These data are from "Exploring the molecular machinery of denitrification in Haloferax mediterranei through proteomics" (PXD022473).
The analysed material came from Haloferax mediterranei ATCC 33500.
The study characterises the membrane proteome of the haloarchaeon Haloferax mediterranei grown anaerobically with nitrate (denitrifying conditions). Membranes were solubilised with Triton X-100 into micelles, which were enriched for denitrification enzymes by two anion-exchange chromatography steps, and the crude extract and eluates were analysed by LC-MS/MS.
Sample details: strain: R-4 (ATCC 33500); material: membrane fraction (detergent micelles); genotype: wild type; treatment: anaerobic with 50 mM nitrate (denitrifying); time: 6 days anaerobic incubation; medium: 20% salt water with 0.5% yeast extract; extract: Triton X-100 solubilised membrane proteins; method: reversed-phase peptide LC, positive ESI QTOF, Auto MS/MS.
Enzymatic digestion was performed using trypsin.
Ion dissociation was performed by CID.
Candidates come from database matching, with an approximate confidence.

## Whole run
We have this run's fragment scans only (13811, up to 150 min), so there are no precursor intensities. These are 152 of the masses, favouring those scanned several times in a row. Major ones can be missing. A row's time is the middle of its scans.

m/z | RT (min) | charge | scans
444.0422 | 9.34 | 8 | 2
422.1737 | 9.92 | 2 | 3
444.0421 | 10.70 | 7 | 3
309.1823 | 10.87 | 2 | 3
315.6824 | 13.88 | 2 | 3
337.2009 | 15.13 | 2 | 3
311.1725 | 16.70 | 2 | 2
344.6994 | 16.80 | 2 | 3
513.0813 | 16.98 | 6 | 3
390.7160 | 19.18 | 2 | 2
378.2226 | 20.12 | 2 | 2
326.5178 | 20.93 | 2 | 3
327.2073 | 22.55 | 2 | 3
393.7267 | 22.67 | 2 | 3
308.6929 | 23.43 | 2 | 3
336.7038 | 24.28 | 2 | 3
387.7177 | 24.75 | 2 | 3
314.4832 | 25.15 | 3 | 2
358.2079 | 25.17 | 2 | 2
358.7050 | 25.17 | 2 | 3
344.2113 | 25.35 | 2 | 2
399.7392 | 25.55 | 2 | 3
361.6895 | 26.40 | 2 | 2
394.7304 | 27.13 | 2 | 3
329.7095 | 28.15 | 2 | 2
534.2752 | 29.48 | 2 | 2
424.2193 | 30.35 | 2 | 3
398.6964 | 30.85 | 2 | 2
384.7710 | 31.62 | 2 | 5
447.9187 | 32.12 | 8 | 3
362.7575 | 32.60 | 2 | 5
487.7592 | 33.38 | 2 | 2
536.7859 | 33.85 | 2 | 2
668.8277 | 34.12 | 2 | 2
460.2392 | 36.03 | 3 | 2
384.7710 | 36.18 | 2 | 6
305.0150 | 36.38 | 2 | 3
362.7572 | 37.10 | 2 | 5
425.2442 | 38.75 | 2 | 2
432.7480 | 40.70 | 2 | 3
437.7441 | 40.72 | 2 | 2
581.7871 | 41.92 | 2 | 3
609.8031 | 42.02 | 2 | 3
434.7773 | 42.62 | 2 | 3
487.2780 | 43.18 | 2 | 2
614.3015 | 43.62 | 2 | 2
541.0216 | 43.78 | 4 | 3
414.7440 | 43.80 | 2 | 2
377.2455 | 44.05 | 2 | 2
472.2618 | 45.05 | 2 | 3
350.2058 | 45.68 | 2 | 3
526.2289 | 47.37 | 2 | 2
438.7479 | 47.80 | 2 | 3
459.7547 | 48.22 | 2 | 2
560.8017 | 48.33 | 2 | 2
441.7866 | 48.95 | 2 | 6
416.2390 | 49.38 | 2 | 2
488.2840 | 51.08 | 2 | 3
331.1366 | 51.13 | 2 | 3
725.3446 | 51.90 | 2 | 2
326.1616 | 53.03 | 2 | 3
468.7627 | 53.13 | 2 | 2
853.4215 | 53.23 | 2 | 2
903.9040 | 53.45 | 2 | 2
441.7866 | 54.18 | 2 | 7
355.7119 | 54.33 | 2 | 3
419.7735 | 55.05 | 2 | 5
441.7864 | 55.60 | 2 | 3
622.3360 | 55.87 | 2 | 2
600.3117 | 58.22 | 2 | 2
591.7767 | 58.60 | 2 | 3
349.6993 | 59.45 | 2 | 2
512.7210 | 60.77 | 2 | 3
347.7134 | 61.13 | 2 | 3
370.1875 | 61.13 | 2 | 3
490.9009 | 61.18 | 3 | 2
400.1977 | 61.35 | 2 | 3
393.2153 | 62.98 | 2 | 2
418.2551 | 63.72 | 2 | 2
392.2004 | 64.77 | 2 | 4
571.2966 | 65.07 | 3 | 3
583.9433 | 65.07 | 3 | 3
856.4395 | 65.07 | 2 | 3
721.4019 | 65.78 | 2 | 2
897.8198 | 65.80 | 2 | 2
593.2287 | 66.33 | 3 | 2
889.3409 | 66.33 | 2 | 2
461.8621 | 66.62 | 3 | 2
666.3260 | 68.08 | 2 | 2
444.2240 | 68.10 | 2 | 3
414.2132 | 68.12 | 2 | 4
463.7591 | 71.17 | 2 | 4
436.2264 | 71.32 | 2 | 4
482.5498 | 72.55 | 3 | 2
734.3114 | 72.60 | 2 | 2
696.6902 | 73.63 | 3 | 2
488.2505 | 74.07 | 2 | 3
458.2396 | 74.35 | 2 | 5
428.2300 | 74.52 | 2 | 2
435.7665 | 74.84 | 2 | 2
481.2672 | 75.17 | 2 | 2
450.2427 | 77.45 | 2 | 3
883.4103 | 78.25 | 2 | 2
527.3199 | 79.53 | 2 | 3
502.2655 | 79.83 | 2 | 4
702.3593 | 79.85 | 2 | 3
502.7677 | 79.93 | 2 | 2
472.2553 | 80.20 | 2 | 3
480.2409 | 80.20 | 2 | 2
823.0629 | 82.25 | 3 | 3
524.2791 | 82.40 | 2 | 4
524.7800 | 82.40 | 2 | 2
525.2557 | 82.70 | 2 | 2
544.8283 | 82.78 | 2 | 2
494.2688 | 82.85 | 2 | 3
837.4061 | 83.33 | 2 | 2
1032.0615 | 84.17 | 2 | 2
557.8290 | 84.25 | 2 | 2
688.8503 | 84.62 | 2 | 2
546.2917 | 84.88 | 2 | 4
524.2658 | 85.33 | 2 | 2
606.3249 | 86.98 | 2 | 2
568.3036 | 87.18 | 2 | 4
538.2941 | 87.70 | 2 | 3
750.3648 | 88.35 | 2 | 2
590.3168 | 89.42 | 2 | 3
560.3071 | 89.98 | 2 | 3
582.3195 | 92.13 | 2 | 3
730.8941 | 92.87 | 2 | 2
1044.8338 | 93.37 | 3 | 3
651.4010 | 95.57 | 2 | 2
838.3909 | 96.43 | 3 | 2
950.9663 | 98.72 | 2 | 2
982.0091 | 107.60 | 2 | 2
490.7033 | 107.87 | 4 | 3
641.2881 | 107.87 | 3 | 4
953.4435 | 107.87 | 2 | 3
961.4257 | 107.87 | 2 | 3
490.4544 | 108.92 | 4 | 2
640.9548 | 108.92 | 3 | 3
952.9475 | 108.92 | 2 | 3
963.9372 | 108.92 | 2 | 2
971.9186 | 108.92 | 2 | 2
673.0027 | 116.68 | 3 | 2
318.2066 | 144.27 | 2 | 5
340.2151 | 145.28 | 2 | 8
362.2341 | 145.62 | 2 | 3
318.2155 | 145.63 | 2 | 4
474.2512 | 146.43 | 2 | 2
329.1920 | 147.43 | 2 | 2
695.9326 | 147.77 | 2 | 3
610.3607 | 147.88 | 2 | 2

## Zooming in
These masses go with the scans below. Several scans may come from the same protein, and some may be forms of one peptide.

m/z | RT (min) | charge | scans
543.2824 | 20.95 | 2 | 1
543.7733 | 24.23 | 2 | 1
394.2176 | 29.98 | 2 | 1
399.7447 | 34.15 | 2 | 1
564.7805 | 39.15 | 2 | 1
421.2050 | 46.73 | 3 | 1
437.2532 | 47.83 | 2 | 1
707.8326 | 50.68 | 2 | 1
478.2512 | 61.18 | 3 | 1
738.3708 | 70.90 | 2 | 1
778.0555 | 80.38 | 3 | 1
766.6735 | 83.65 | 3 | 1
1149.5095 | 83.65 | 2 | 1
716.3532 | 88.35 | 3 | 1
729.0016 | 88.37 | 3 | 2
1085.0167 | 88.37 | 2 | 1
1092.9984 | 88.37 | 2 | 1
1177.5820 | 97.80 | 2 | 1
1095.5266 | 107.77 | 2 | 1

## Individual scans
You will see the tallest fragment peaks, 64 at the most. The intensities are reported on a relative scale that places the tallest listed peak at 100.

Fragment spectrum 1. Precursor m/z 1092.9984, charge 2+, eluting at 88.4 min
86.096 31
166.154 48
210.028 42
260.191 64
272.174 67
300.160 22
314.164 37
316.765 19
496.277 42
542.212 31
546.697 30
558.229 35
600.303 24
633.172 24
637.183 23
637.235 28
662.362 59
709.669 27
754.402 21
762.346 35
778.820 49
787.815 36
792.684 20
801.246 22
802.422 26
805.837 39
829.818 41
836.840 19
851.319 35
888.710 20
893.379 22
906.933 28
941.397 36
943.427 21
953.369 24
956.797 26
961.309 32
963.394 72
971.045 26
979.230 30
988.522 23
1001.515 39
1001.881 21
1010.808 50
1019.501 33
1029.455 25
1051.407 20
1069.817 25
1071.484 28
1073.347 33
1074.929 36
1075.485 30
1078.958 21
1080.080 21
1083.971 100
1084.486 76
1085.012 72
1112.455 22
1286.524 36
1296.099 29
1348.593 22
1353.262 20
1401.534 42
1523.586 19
Match: LWLATQADNDEIDSLSDLK + a calcium ion in place of two protons (+37.947 Da) (site open) (weak, 40%)
Matched peaks:
1084.49  prec-NH3²⁺
272.17  a2
662.36  y6
1001.52  y9-H2O
1286.52  y11
86.10  imm L/I
943.43  y17²⁺

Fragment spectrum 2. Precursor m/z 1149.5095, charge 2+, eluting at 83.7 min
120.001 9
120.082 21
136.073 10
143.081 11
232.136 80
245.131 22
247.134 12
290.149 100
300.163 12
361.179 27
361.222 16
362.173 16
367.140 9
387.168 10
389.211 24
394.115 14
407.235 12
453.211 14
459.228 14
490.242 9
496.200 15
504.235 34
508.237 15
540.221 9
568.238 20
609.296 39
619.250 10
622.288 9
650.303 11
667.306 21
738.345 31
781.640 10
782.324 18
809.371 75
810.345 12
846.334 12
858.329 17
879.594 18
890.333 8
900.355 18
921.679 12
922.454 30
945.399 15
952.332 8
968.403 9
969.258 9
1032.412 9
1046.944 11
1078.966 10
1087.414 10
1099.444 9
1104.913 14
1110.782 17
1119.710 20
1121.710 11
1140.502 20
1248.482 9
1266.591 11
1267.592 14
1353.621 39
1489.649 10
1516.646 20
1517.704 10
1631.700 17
Match: AAFVDYDYSDTQIAETFEGR (very strong, 99%)
Matched peaks:
290.15  b3
232.14  y2
809.37  y7
1353.62  y12
609.30  y5
504.24  b5
738.35  y6
922.45  y8
361.18  y3
389.21  b4
667.31  b6
120.08  imm F
1140.50  prec-H2O²⁺
782.32  b7
1631.70  y14
361.22  a4
508.24  y4
945.40  b8
1267.59  y11 13C
1266.59  y11
143.08  b2
1489.65  b13
136.07  imm Y
1032.41  b9
1248.48  b11
490.24  y4-H2O

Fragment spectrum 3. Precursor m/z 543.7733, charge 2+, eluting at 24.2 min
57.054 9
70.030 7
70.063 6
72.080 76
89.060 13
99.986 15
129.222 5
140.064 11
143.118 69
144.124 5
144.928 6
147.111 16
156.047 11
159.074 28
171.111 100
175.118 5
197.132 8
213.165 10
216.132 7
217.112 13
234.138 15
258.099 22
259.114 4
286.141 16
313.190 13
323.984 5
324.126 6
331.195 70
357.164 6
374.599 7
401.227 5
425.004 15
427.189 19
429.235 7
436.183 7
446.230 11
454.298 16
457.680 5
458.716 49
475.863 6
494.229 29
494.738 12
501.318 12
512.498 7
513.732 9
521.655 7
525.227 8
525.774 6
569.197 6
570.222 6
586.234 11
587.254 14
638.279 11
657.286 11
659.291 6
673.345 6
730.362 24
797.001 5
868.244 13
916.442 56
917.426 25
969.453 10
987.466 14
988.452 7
Match: VAN(deam)AGNLDPSK (very strong, 99%)
Matched peaks:
171.11  b2
72.08  imm V
331.20  y3
143.12  a2
916.44  y9
458.72  y9²⁺
494.23  y10²⁺
730.36  y7
147.11  y1
286.14  b3
234.14  y2
987.47  y10
313.19  y3-H2O
217.11  y2-NH3
446.23  y4
969.45  y10-H2O
216.13  y2-H2O
70.06  imm P
673.35  y6

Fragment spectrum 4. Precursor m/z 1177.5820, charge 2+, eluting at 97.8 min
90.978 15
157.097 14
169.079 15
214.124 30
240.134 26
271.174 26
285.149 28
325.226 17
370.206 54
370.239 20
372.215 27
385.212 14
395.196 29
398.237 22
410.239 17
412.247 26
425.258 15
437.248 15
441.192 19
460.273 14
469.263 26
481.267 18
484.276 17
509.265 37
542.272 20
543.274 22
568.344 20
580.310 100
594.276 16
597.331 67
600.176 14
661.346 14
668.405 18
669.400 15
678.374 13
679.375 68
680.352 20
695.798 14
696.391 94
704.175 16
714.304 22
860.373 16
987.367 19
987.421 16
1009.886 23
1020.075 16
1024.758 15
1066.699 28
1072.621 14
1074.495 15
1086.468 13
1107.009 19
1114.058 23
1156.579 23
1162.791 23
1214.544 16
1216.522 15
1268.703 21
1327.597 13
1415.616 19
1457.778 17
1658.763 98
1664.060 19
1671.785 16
Match: AVNLAGAVPFSLQVSGEGDFGYR (strong, 90%)
Matched peaks:
580.31  b7-NH3
1658.76  y15
696.39  b8
679.38  b8-NH3
597.33  b7
509.27  b6-NH3
395.20  y3
285.15  b3
714.30  y6
398.24  b4
1268.70  b13
542.27  y4
668.41  a8
1214.54  y11
987.42  y9
1086.47  y10
1327.60  y12

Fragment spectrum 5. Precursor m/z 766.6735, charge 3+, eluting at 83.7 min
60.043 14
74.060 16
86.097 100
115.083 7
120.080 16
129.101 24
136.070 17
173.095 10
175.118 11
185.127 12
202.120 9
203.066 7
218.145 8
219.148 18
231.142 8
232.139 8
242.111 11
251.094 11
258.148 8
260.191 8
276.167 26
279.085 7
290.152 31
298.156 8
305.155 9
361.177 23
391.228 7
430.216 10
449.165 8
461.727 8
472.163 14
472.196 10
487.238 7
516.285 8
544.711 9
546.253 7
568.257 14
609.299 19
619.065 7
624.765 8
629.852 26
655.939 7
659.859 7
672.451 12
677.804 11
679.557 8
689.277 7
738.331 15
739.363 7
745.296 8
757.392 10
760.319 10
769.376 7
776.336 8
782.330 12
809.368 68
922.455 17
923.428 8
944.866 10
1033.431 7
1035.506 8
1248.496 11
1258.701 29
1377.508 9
The same neutral mass as scan 2, at another charge and at about the same time. Shared peaks include that scan's b7, b11, y2, y3, y5, y6, y7 and y8.
Match: AAFVDYDYSDTQIAETFEGR (very strong, 99%)
Matched peaks:
86.10  imm L/I
809.37  y7
290.15  b3
361.18  y3
609.30  y5
922.46  y8
120.08  imm F
74.06  imm T
738.33  y6
60.04  imm S
782.33  b7
1248.50  b11
175.12  y1
305.16  y5²⁺
232.14  y2
461.73  y8²⁺

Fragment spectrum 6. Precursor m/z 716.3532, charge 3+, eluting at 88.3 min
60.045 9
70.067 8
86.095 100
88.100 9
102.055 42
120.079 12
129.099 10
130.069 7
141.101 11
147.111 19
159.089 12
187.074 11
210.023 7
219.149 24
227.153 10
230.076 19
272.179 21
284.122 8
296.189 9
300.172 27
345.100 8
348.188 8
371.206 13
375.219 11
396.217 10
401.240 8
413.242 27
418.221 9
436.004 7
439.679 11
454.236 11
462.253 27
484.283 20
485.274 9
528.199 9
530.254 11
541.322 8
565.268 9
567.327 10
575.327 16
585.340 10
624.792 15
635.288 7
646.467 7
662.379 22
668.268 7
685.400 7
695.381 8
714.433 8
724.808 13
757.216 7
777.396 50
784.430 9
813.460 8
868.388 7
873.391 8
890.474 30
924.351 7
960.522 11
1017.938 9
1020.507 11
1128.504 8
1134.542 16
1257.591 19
Match: LWLATQADNDEIDSLSDLK (very strong, 98%)
Matched peaks:
86.10  imm L/I
777.40  y7
102.06  imm E
890.47  y8
462.25  y4
300.17  b2
662.38  y6
272.18  a2
484.28  b4
147.11  y1
230.08  int(DN)
1257.59  b11
1134.54  y10
575.33  y5
624.79  y11²⁺
371.21  int(WLA)
159.09  imm W
375.22  y3
585.34  b5
567.33  b5-H2O
784.43  b7
695.38  b6-H2O
345.10  int(DND)
1128.50  b10

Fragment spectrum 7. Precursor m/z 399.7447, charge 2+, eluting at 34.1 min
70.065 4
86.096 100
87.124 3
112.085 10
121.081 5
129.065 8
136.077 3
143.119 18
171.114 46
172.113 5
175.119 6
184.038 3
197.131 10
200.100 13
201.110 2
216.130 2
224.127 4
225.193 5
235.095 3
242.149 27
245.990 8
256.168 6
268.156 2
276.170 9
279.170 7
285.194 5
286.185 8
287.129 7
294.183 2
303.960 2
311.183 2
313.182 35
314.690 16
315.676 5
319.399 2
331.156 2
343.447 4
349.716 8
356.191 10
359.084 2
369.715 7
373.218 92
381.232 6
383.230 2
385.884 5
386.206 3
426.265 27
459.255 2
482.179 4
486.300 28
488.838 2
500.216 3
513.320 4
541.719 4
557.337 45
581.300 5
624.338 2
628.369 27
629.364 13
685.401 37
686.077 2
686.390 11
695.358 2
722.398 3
Match: LGAALPTR (very strong, 99%)
Matched peaks:
86.10  imm L/I
373.22  y3
171.11  b2
557.34  y5
685.40  y7
313.18  b4
486.30  y4
628.37  y6
242.15  b3
426.27  b5
143.12  a2
314.69  y6²⁺
200.10  int(GAA)
112.09  imm R-NH3
356.19  y3-NH3
276.17  y2
129.07  int(GA)
279.17  y5²⁺
175.12  y1
70.07  imm P
383.23  int(ALPT)

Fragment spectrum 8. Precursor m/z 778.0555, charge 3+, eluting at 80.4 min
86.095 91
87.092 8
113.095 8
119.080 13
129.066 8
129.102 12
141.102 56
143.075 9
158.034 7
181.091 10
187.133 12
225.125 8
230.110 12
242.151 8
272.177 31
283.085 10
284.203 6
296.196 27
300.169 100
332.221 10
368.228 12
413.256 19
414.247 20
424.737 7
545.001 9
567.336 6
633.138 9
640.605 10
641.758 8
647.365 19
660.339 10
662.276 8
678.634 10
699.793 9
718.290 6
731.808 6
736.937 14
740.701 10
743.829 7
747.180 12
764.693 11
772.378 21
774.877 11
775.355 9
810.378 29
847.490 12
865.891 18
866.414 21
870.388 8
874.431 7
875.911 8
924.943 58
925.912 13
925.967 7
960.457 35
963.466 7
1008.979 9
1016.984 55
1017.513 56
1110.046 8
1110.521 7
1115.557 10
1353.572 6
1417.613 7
Compared with scan 6, the neutral mass is about 185.11 Da heavier. Shared peaks include that scan's b2. Shifted by that mass: scan 6's y4 to 647.37 (y6 here), y6 to 847.49 (y8 here).
Match: LWLATQADNDEIDSLSDLKGK (very strong, 99%)
Matched peaks:
300.17  b2
86.10  imm L/I
924.94  y17²⁺
960.46  y18²⁺
272.18  a2
810.38  y15²⁺
772.38  prec-NH3³⁺
413.26  b3
647.37  y6
865.89  y16-NH3²⁺
847.49  y8
129.10  y1-H2O
774.88  y14²⁺
660.34  y12²⁺
1110.05  y20²⁺
1110.52  b10-H2O
874.43  y16²⁺
567.34  b5-H2O

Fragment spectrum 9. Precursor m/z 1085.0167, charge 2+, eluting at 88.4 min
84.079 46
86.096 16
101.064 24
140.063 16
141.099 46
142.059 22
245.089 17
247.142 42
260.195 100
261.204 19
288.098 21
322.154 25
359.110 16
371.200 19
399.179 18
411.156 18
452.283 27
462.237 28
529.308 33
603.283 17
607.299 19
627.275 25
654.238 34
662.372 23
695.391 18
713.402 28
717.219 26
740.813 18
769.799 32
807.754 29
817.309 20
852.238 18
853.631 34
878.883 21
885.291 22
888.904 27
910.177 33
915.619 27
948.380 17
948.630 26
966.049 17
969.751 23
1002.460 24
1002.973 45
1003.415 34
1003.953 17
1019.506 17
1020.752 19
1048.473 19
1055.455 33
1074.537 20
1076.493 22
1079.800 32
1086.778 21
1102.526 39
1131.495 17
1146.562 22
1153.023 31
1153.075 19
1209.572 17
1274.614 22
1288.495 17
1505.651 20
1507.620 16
Match: LWLATQADNDEIDSLSDLK with a sodium ion in place of a proton (+21.982 Da); the site is not settled (very weak, 30%)
Matched peaks:
260.20  y2
84.08  imm K-NH3
713.40  b6
662.37  y6
1076.49  prec-NH3²⁺
878.88  y16²⁺
695.39  b6-H2O
1019.51  y9
86.10  imm L/I

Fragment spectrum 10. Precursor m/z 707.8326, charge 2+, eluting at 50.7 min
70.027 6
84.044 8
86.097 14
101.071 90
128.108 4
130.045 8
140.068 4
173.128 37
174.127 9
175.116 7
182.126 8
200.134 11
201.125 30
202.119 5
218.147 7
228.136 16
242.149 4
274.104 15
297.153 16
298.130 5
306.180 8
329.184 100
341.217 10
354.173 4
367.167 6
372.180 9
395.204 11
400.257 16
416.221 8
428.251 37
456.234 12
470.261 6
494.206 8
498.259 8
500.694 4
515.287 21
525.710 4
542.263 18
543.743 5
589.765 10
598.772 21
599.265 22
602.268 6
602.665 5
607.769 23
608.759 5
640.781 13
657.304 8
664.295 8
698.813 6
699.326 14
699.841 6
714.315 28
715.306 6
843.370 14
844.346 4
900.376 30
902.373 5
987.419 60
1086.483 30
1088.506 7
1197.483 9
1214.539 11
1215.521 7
Against scan 4, this peptide measures about 939.50 Da lighter. Recurring here: scan 4's y3, y4, y6, y9, y10 and y11.
Match: SLQVSGEGDFGYR (very strong, 99%)
Matched peaks:
329.18  b3
101.07  imm Q
987.42  y9
428.25  b4
173.13  a2
1086.48  y10
900.38  y8
201.13  b2
714.32  y6
607.77  y11²⁺
599.27  y11-NH3²⁺
515.29  b5
598.77  y11-H2O²⁺
542.26  y4
228.14  int(QV)
400.26  a4
274.10  int(SGE)
86.10  imm L/I
699.33  prec-NH3²⁺
843.37  y7
1214.54  y11
395.20  y3
341.22  int(LQV)
84.04  imm E-H2O
494.21  y9²⁺
657.30  y5
498.26  b5-NH3
175.12  y1
543.74  y10²⁺
242.15  int(LQ)

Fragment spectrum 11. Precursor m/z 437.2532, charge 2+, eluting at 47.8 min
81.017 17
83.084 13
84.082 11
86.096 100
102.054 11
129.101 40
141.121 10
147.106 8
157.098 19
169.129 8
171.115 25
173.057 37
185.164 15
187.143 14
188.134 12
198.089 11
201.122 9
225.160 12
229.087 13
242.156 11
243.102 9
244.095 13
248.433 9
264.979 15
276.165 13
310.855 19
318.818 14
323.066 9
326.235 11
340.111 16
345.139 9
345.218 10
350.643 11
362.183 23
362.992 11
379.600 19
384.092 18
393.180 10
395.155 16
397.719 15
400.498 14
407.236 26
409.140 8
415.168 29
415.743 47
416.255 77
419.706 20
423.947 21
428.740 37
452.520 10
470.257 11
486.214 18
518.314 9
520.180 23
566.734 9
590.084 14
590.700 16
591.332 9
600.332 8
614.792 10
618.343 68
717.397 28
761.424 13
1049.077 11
Match: no peptide assigned

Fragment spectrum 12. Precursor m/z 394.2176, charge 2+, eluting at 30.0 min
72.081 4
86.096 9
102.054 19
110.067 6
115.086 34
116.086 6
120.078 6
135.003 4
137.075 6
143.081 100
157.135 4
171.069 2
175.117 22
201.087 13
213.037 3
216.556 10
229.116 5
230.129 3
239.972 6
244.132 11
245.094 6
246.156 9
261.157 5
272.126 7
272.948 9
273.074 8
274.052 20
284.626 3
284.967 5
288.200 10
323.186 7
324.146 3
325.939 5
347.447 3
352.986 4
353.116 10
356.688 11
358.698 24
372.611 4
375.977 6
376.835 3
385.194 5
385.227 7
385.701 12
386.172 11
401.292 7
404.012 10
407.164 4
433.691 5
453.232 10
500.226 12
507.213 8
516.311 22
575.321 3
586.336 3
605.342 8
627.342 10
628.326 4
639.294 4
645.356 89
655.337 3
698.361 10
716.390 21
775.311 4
Match: AAEDLIR (very strong, 99%)
Matched peaks:
143.08  b2
645.36  y5
115.09  a2
358.70  y6²⁺
175.12  y1
516.31  y4
716.39  y6
102.05  imm E
201.09  int(AE)
500.23  b5
385.70  prec-NH3²⁺
244.13  a3
288.20  y2
627.34  y5-H2O
86.10  imm L/I
401.29  y3
272.13  b3
323.19  y5²⁺
229.12  int(DL)
628.33  y5-NH3

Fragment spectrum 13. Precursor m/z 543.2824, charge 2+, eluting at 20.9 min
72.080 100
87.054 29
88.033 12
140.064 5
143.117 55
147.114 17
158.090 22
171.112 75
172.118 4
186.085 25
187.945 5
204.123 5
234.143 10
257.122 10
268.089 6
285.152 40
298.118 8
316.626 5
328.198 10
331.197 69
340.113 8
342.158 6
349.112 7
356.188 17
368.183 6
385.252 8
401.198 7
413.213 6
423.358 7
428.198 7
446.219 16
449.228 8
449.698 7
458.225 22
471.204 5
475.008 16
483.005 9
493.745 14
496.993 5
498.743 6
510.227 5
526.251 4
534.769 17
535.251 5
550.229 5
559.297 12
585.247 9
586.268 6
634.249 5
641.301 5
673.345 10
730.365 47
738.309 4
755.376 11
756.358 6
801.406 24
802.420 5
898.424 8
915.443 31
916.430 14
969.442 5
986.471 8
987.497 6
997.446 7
Compared with scan 3, this peptide measures about 0.98 Da lighter. Shared peaks include scan 3's b2, y1, y2, y3, y4, y6 and y7. Shifted by that mass, divided by the ion's charge: scan 3's b3 to 285.15, y9 to 915.44, y9²⁺ to 458.23, y10 to 986.47, y10²⁺ to 493.75.
Match: VANAGNLDPSK (very strong, 99%)
Matched peaks:
72.08  imm V
171.11  b2
331.20  y3
143.12  a2
730.37  y7
285.15  b3
915.44  y9
87.05  imm N
186.09  int(AN)
801.41  y8
158.09  int(AN-CO)
458.23  y9²⁺
147.11  y1
534.77  prec-NH3²⁺
356.19  b4
446.22  y4
493.75  y10²⁺
559.30  y5
755.38  b8
673.35  y6
257.12  int(ANA)
328.20  a4
234.14  y2
898.42  y9-NH3
449.23  y9-H2O²⁺
986.47  y10
401.20  y8²⁺
413.21  b5
969.44  y10-NH3
510.23  b6-NH3

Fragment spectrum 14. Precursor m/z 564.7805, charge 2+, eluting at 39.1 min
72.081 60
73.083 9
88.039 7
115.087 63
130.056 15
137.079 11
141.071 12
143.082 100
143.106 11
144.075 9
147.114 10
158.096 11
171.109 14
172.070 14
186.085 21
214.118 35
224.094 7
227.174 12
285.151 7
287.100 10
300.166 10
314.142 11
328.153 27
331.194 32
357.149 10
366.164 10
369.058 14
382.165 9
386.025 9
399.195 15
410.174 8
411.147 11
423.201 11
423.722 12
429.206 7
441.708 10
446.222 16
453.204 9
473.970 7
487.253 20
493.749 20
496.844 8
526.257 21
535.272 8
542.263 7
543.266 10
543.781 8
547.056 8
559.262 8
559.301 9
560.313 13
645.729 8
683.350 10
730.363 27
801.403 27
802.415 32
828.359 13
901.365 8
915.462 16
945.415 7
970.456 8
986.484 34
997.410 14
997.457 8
Compared with scan 13, this peptide measures about 43.00 Da heavier. The peaks in common include that scan's y3, y4, y5, y7, y8, y9, y10 and y10²⁺.
Match: (carb)-VANAGNLDPSK (strong, 85%)
Matched peaks:
143.08  b1
115.09  a1
72.08  imm V
214.12  b2
986.48  y10
331.19  y3
730.36  y7
801.40  y8
186.09  int(AN)
493.75  y10²⁺
915.46  y9
446.22  y4
399.20  b4
172.07  int(GN)
314.14  int(ANAG)
357.15  int(NAGN)
683.35  b7
300.17  a3
147.11  y1
382.17  b4-NH3
73.08  imm V 13C
144.08  int(GN-CO)
559.30  y5
88.04  imm D
429.21  y4-NH3

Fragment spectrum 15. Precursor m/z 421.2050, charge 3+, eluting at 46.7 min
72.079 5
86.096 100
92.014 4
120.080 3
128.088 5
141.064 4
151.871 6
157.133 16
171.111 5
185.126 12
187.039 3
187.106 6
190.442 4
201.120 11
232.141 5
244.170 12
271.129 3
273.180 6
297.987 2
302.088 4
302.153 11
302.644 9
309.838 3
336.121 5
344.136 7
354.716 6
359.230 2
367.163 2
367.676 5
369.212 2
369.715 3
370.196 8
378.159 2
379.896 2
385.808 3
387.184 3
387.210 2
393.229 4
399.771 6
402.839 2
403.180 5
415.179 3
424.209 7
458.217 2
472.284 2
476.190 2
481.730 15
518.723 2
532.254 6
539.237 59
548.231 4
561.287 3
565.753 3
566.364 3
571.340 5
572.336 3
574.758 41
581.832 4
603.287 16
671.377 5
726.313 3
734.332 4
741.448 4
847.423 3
Match: LADDLMAHYGR (very strong, 99%)
Matched peaks:
86.10  imm L/I
539.24  y9²⁺
574.76  y10²⁺
157.13  a2
603.29  y5
481.73  y8²⁺
185.13  b2
302.15  y5²⁺
424.21  y7²⁺
532.25  y4
367.68  y6²⁺
232.14  y2
734.33  y6
847.42  y7
565.75  y10-H2O²⁺
387.18  a4
415.18  b4

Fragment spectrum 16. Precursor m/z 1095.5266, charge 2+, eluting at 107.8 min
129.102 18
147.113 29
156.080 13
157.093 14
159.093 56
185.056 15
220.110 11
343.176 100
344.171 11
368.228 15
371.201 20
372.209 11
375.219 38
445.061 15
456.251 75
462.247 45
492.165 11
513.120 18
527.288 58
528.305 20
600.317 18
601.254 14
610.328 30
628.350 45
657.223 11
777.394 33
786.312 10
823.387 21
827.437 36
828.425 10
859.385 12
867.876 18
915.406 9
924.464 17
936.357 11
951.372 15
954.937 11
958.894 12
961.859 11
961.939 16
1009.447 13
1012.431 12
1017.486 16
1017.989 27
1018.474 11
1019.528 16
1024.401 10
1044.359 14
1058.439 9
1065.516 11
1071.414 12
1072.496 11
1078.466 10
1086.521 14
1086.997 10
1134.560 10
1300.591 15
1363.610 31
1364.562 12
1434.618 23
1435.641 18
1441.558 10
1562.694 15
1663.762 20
Relative to scan 6, this peptide measures about 43.00 Da heavier. Recurring here: that scan's y1, y3, y4, y7 and y10. Shifted by that mass: scan 6's b2 to 343.18, b4 to 527.29, b5 to 628.35, b7 to 827.44, b11 to 1300.59.
Match: (carb)-LWLATQADNDEIDSLSDLK (strong, 90%)
Matched peaks:
343.18  b2
527.29  b4
159.09  imm W
462.25  y4
628.35  b5
375.22  y3
827.44  b7
777.39  y7
1363.61  y12
610.33  b5-H2O
147.11  y1
1017.99  y18²⁺ 13C
823.39  y15-H2O²⁺
1663.76  y15
129.10  a1
924.46  y17²⁺
1017.49  y18²⁺
1019.53  y9
1300.59  b11
1562.69  y14
1086.52  prec-H2O²⁺
859.39  y16-NH3²⁺
1134.56  y10
1087.00  prec-NH3²⁺

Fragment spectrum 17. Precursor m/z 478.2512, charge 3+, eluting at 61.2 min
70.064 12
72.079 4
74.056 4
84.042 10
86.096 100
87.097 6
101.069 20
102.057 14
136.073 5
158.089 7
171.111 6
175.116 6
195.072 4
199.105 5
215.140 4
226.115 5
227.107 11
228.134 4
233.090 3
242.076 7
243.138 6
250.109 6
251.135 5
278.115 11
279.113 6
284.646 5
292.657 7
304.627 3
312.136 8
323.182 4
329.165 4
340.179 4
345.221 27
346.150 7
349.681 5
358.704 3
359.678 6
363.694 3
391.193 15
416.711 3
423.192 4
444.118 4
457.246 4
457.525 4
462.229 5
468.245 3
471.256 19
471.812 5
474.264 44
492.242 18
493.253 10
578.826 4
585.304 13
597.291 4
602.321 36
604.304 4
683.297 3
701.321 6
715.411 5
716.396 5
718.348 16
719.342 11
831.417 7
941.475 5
Match: YNLTPEIQEGIR (very strong, 99%)
Matched peaks:
86.10  imm L/I
474.26  y4
602.32  y5
345.22  y3
101.07  imm Q
471.26  y8²⁺
492.24  b4
718.35  b6
391.19  b3
585.30  y5-NH3
70.06  imm P
278.12  b2
831.42  b7
158.09  y1-NH3
292.66  y5-H2O²⁺
175.12  y1
171.11  int(GI)
701.32  b6-NH3
136.07  imm Y
941.48  b8-H2O
715.41  y6
199.11  int(TP)
215.14  int(LT)
457.25  y4-NH3
228.13  int(NL)
468.25  int(PEIQ)

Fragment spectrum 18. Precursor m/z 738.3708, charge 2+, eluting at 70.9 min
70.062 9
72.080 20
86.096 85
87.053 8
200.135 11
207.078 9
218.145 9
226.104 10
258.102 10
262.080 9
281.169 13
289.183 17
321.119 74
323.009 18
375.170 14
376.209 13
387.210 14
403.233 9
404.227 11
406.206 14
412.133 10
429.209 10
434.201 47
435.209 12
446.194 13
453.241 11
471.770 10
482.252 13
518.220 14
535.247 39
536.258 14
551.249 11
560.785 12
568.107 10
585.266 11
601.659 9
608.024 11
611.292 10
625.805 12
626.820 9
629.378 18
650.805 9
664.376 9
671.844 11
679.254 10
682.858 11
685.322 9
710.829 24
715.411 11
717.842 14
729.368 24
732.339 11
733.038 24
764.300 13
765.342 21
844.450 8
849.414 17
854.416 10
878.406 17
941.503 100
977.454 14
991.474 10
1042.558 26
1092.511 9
Against scan 17, the neutral mass is about 43.00 Da heavier. Shared peaks include scan 17's y6. Shifted by that mass: scan 17's b2 to 321.12, b4 to 535.25.
Match: (carb)-YNLTPEIQEGIR (strong, 90%)
Matched peaks:
941.50  y8
86.10  imm L/I
321.12  b2
434.20  b3
535.25  b4
1042.56  y9
729.37  prec-H2O²⁺
406.21  a3
518.22  b4-NH3
715.41  y6
626.82  y11-NH3²⁺
70.06  imm P
207.08  b1
844.45  y7

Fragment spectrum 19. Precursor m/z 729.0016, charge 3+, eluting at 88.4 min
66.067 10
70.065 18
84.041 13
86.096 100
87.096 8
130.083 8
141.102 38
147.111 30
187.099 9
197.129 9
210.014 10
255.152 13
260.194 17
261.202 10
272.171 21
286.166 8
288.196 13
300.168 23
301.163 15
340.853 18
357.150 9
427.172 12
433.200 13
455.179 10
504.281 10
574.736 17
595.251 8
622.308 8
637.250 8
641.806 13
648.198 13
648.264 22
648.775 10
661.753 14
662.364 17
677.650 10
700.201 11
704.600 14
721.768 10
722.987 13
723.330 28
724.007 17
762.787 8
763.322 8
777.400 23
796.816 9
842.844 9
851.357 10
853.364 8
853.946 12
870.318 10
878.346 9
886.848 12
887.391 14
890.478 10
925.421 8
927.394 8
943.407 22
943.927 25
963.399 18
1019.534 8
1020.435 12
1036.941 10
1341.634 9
Match: LWLATQADNDEIDSLSDLK, carrying a calcium ion in place of two protons (+37.947 Da) at an undetermined site (weak, 40%)
Matched peaks:
86.10  imm L/I
147.11  y1
723.33  prec-NH3³⁺
777.40  y7
300.17  b2
943.41  y17²⁺
272.17  a2
260.19  y2
662.36  y6
722.99  prec-H2O³⁺
851.36  y15²⁺
890.48  y8
878.35  y16-NH3²⁺
842.84  y15-NH3²⁺
1019.53  y9

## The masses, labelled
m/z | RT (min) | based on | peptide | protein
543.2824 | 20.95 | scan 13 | VANAGNLDPSK | phnD1
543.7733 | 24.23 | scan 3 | VAN(deam)AGNLDPSK | phnD1
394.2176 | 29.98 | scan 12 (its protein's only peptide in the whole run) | AAEDLIR | pepQ (rests on one peptide)
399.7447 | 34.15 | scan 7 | LGAALPTR | fixC
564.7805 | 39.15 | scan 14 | (carb)-VANAGNLDPSK | phnD1
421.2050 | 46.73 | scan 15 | LADDLMAHYGR | fixC
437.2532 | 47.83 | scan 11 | unknown | -
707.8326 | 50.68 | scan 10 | SLQVSGEGDFGYR | phnD1
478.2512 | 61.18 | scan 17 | YNLTPEIQEGIR | phnD1
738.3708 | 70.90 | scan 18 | (carb)-YNLTPEIQEGIR | phnD1
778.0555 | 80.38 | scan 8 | LWLATQADNDEIDSLSDLKGK | phnD1
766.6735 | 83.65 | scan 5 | AAFVDYDYSDTQIAETFEGR | phnD1
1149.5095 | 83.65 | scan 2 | AAFVDYDYSDTQIAETFEGR | phnD1
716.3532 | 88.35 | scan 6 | LWLATQADNDEIDSLSDLK | phnD1
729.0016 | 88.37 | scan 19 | LWLATQADNDEIDSLSDLK + a calcium ion in place of two protons (+37.947 Da) (site open) (only a guess) | phnD1, if the peptide is right
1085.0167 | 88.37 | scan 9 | LWLATQADNDEIDSLSDLK, carrying a sodium ion in place of a proton (+21.982 Da) at an undetermined site (only a guess) | phnD1, if the peptide is right
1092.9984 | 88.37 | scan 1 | LWLATQADNDEIDSLSDLK + a calcium ion in place of two protons (+37.947 Da) (site open) (only a guess) | phnD1, if the peptide is right
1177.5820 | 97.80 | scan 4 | AVNLAGAVPFSLQVSGEGDFGYR | phnD1
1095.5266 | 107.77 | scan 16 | (carb)-LWLATQADNDEIDSLSDLK | phnD1

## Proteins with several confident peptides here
- Scans 2, 3, 4, 5, 6, 8, 10, 13, 14, 16, 17 and 18: 7 peptides of Phosphonate ABC transporter, periplasmic phosphonate-binding protein (phnD1, I3R6I7). These scans cover residues 183-226, 290-300 and 319-350 of its 383 residues. Scans 1, 9 and 19 may belong here too.
- Scans 7 and 15: 2 peptides of Electron transfer flavoprotein (fixC, I3R4M1). These scans cover residues 266-273 and 414-424 of its 456 residues.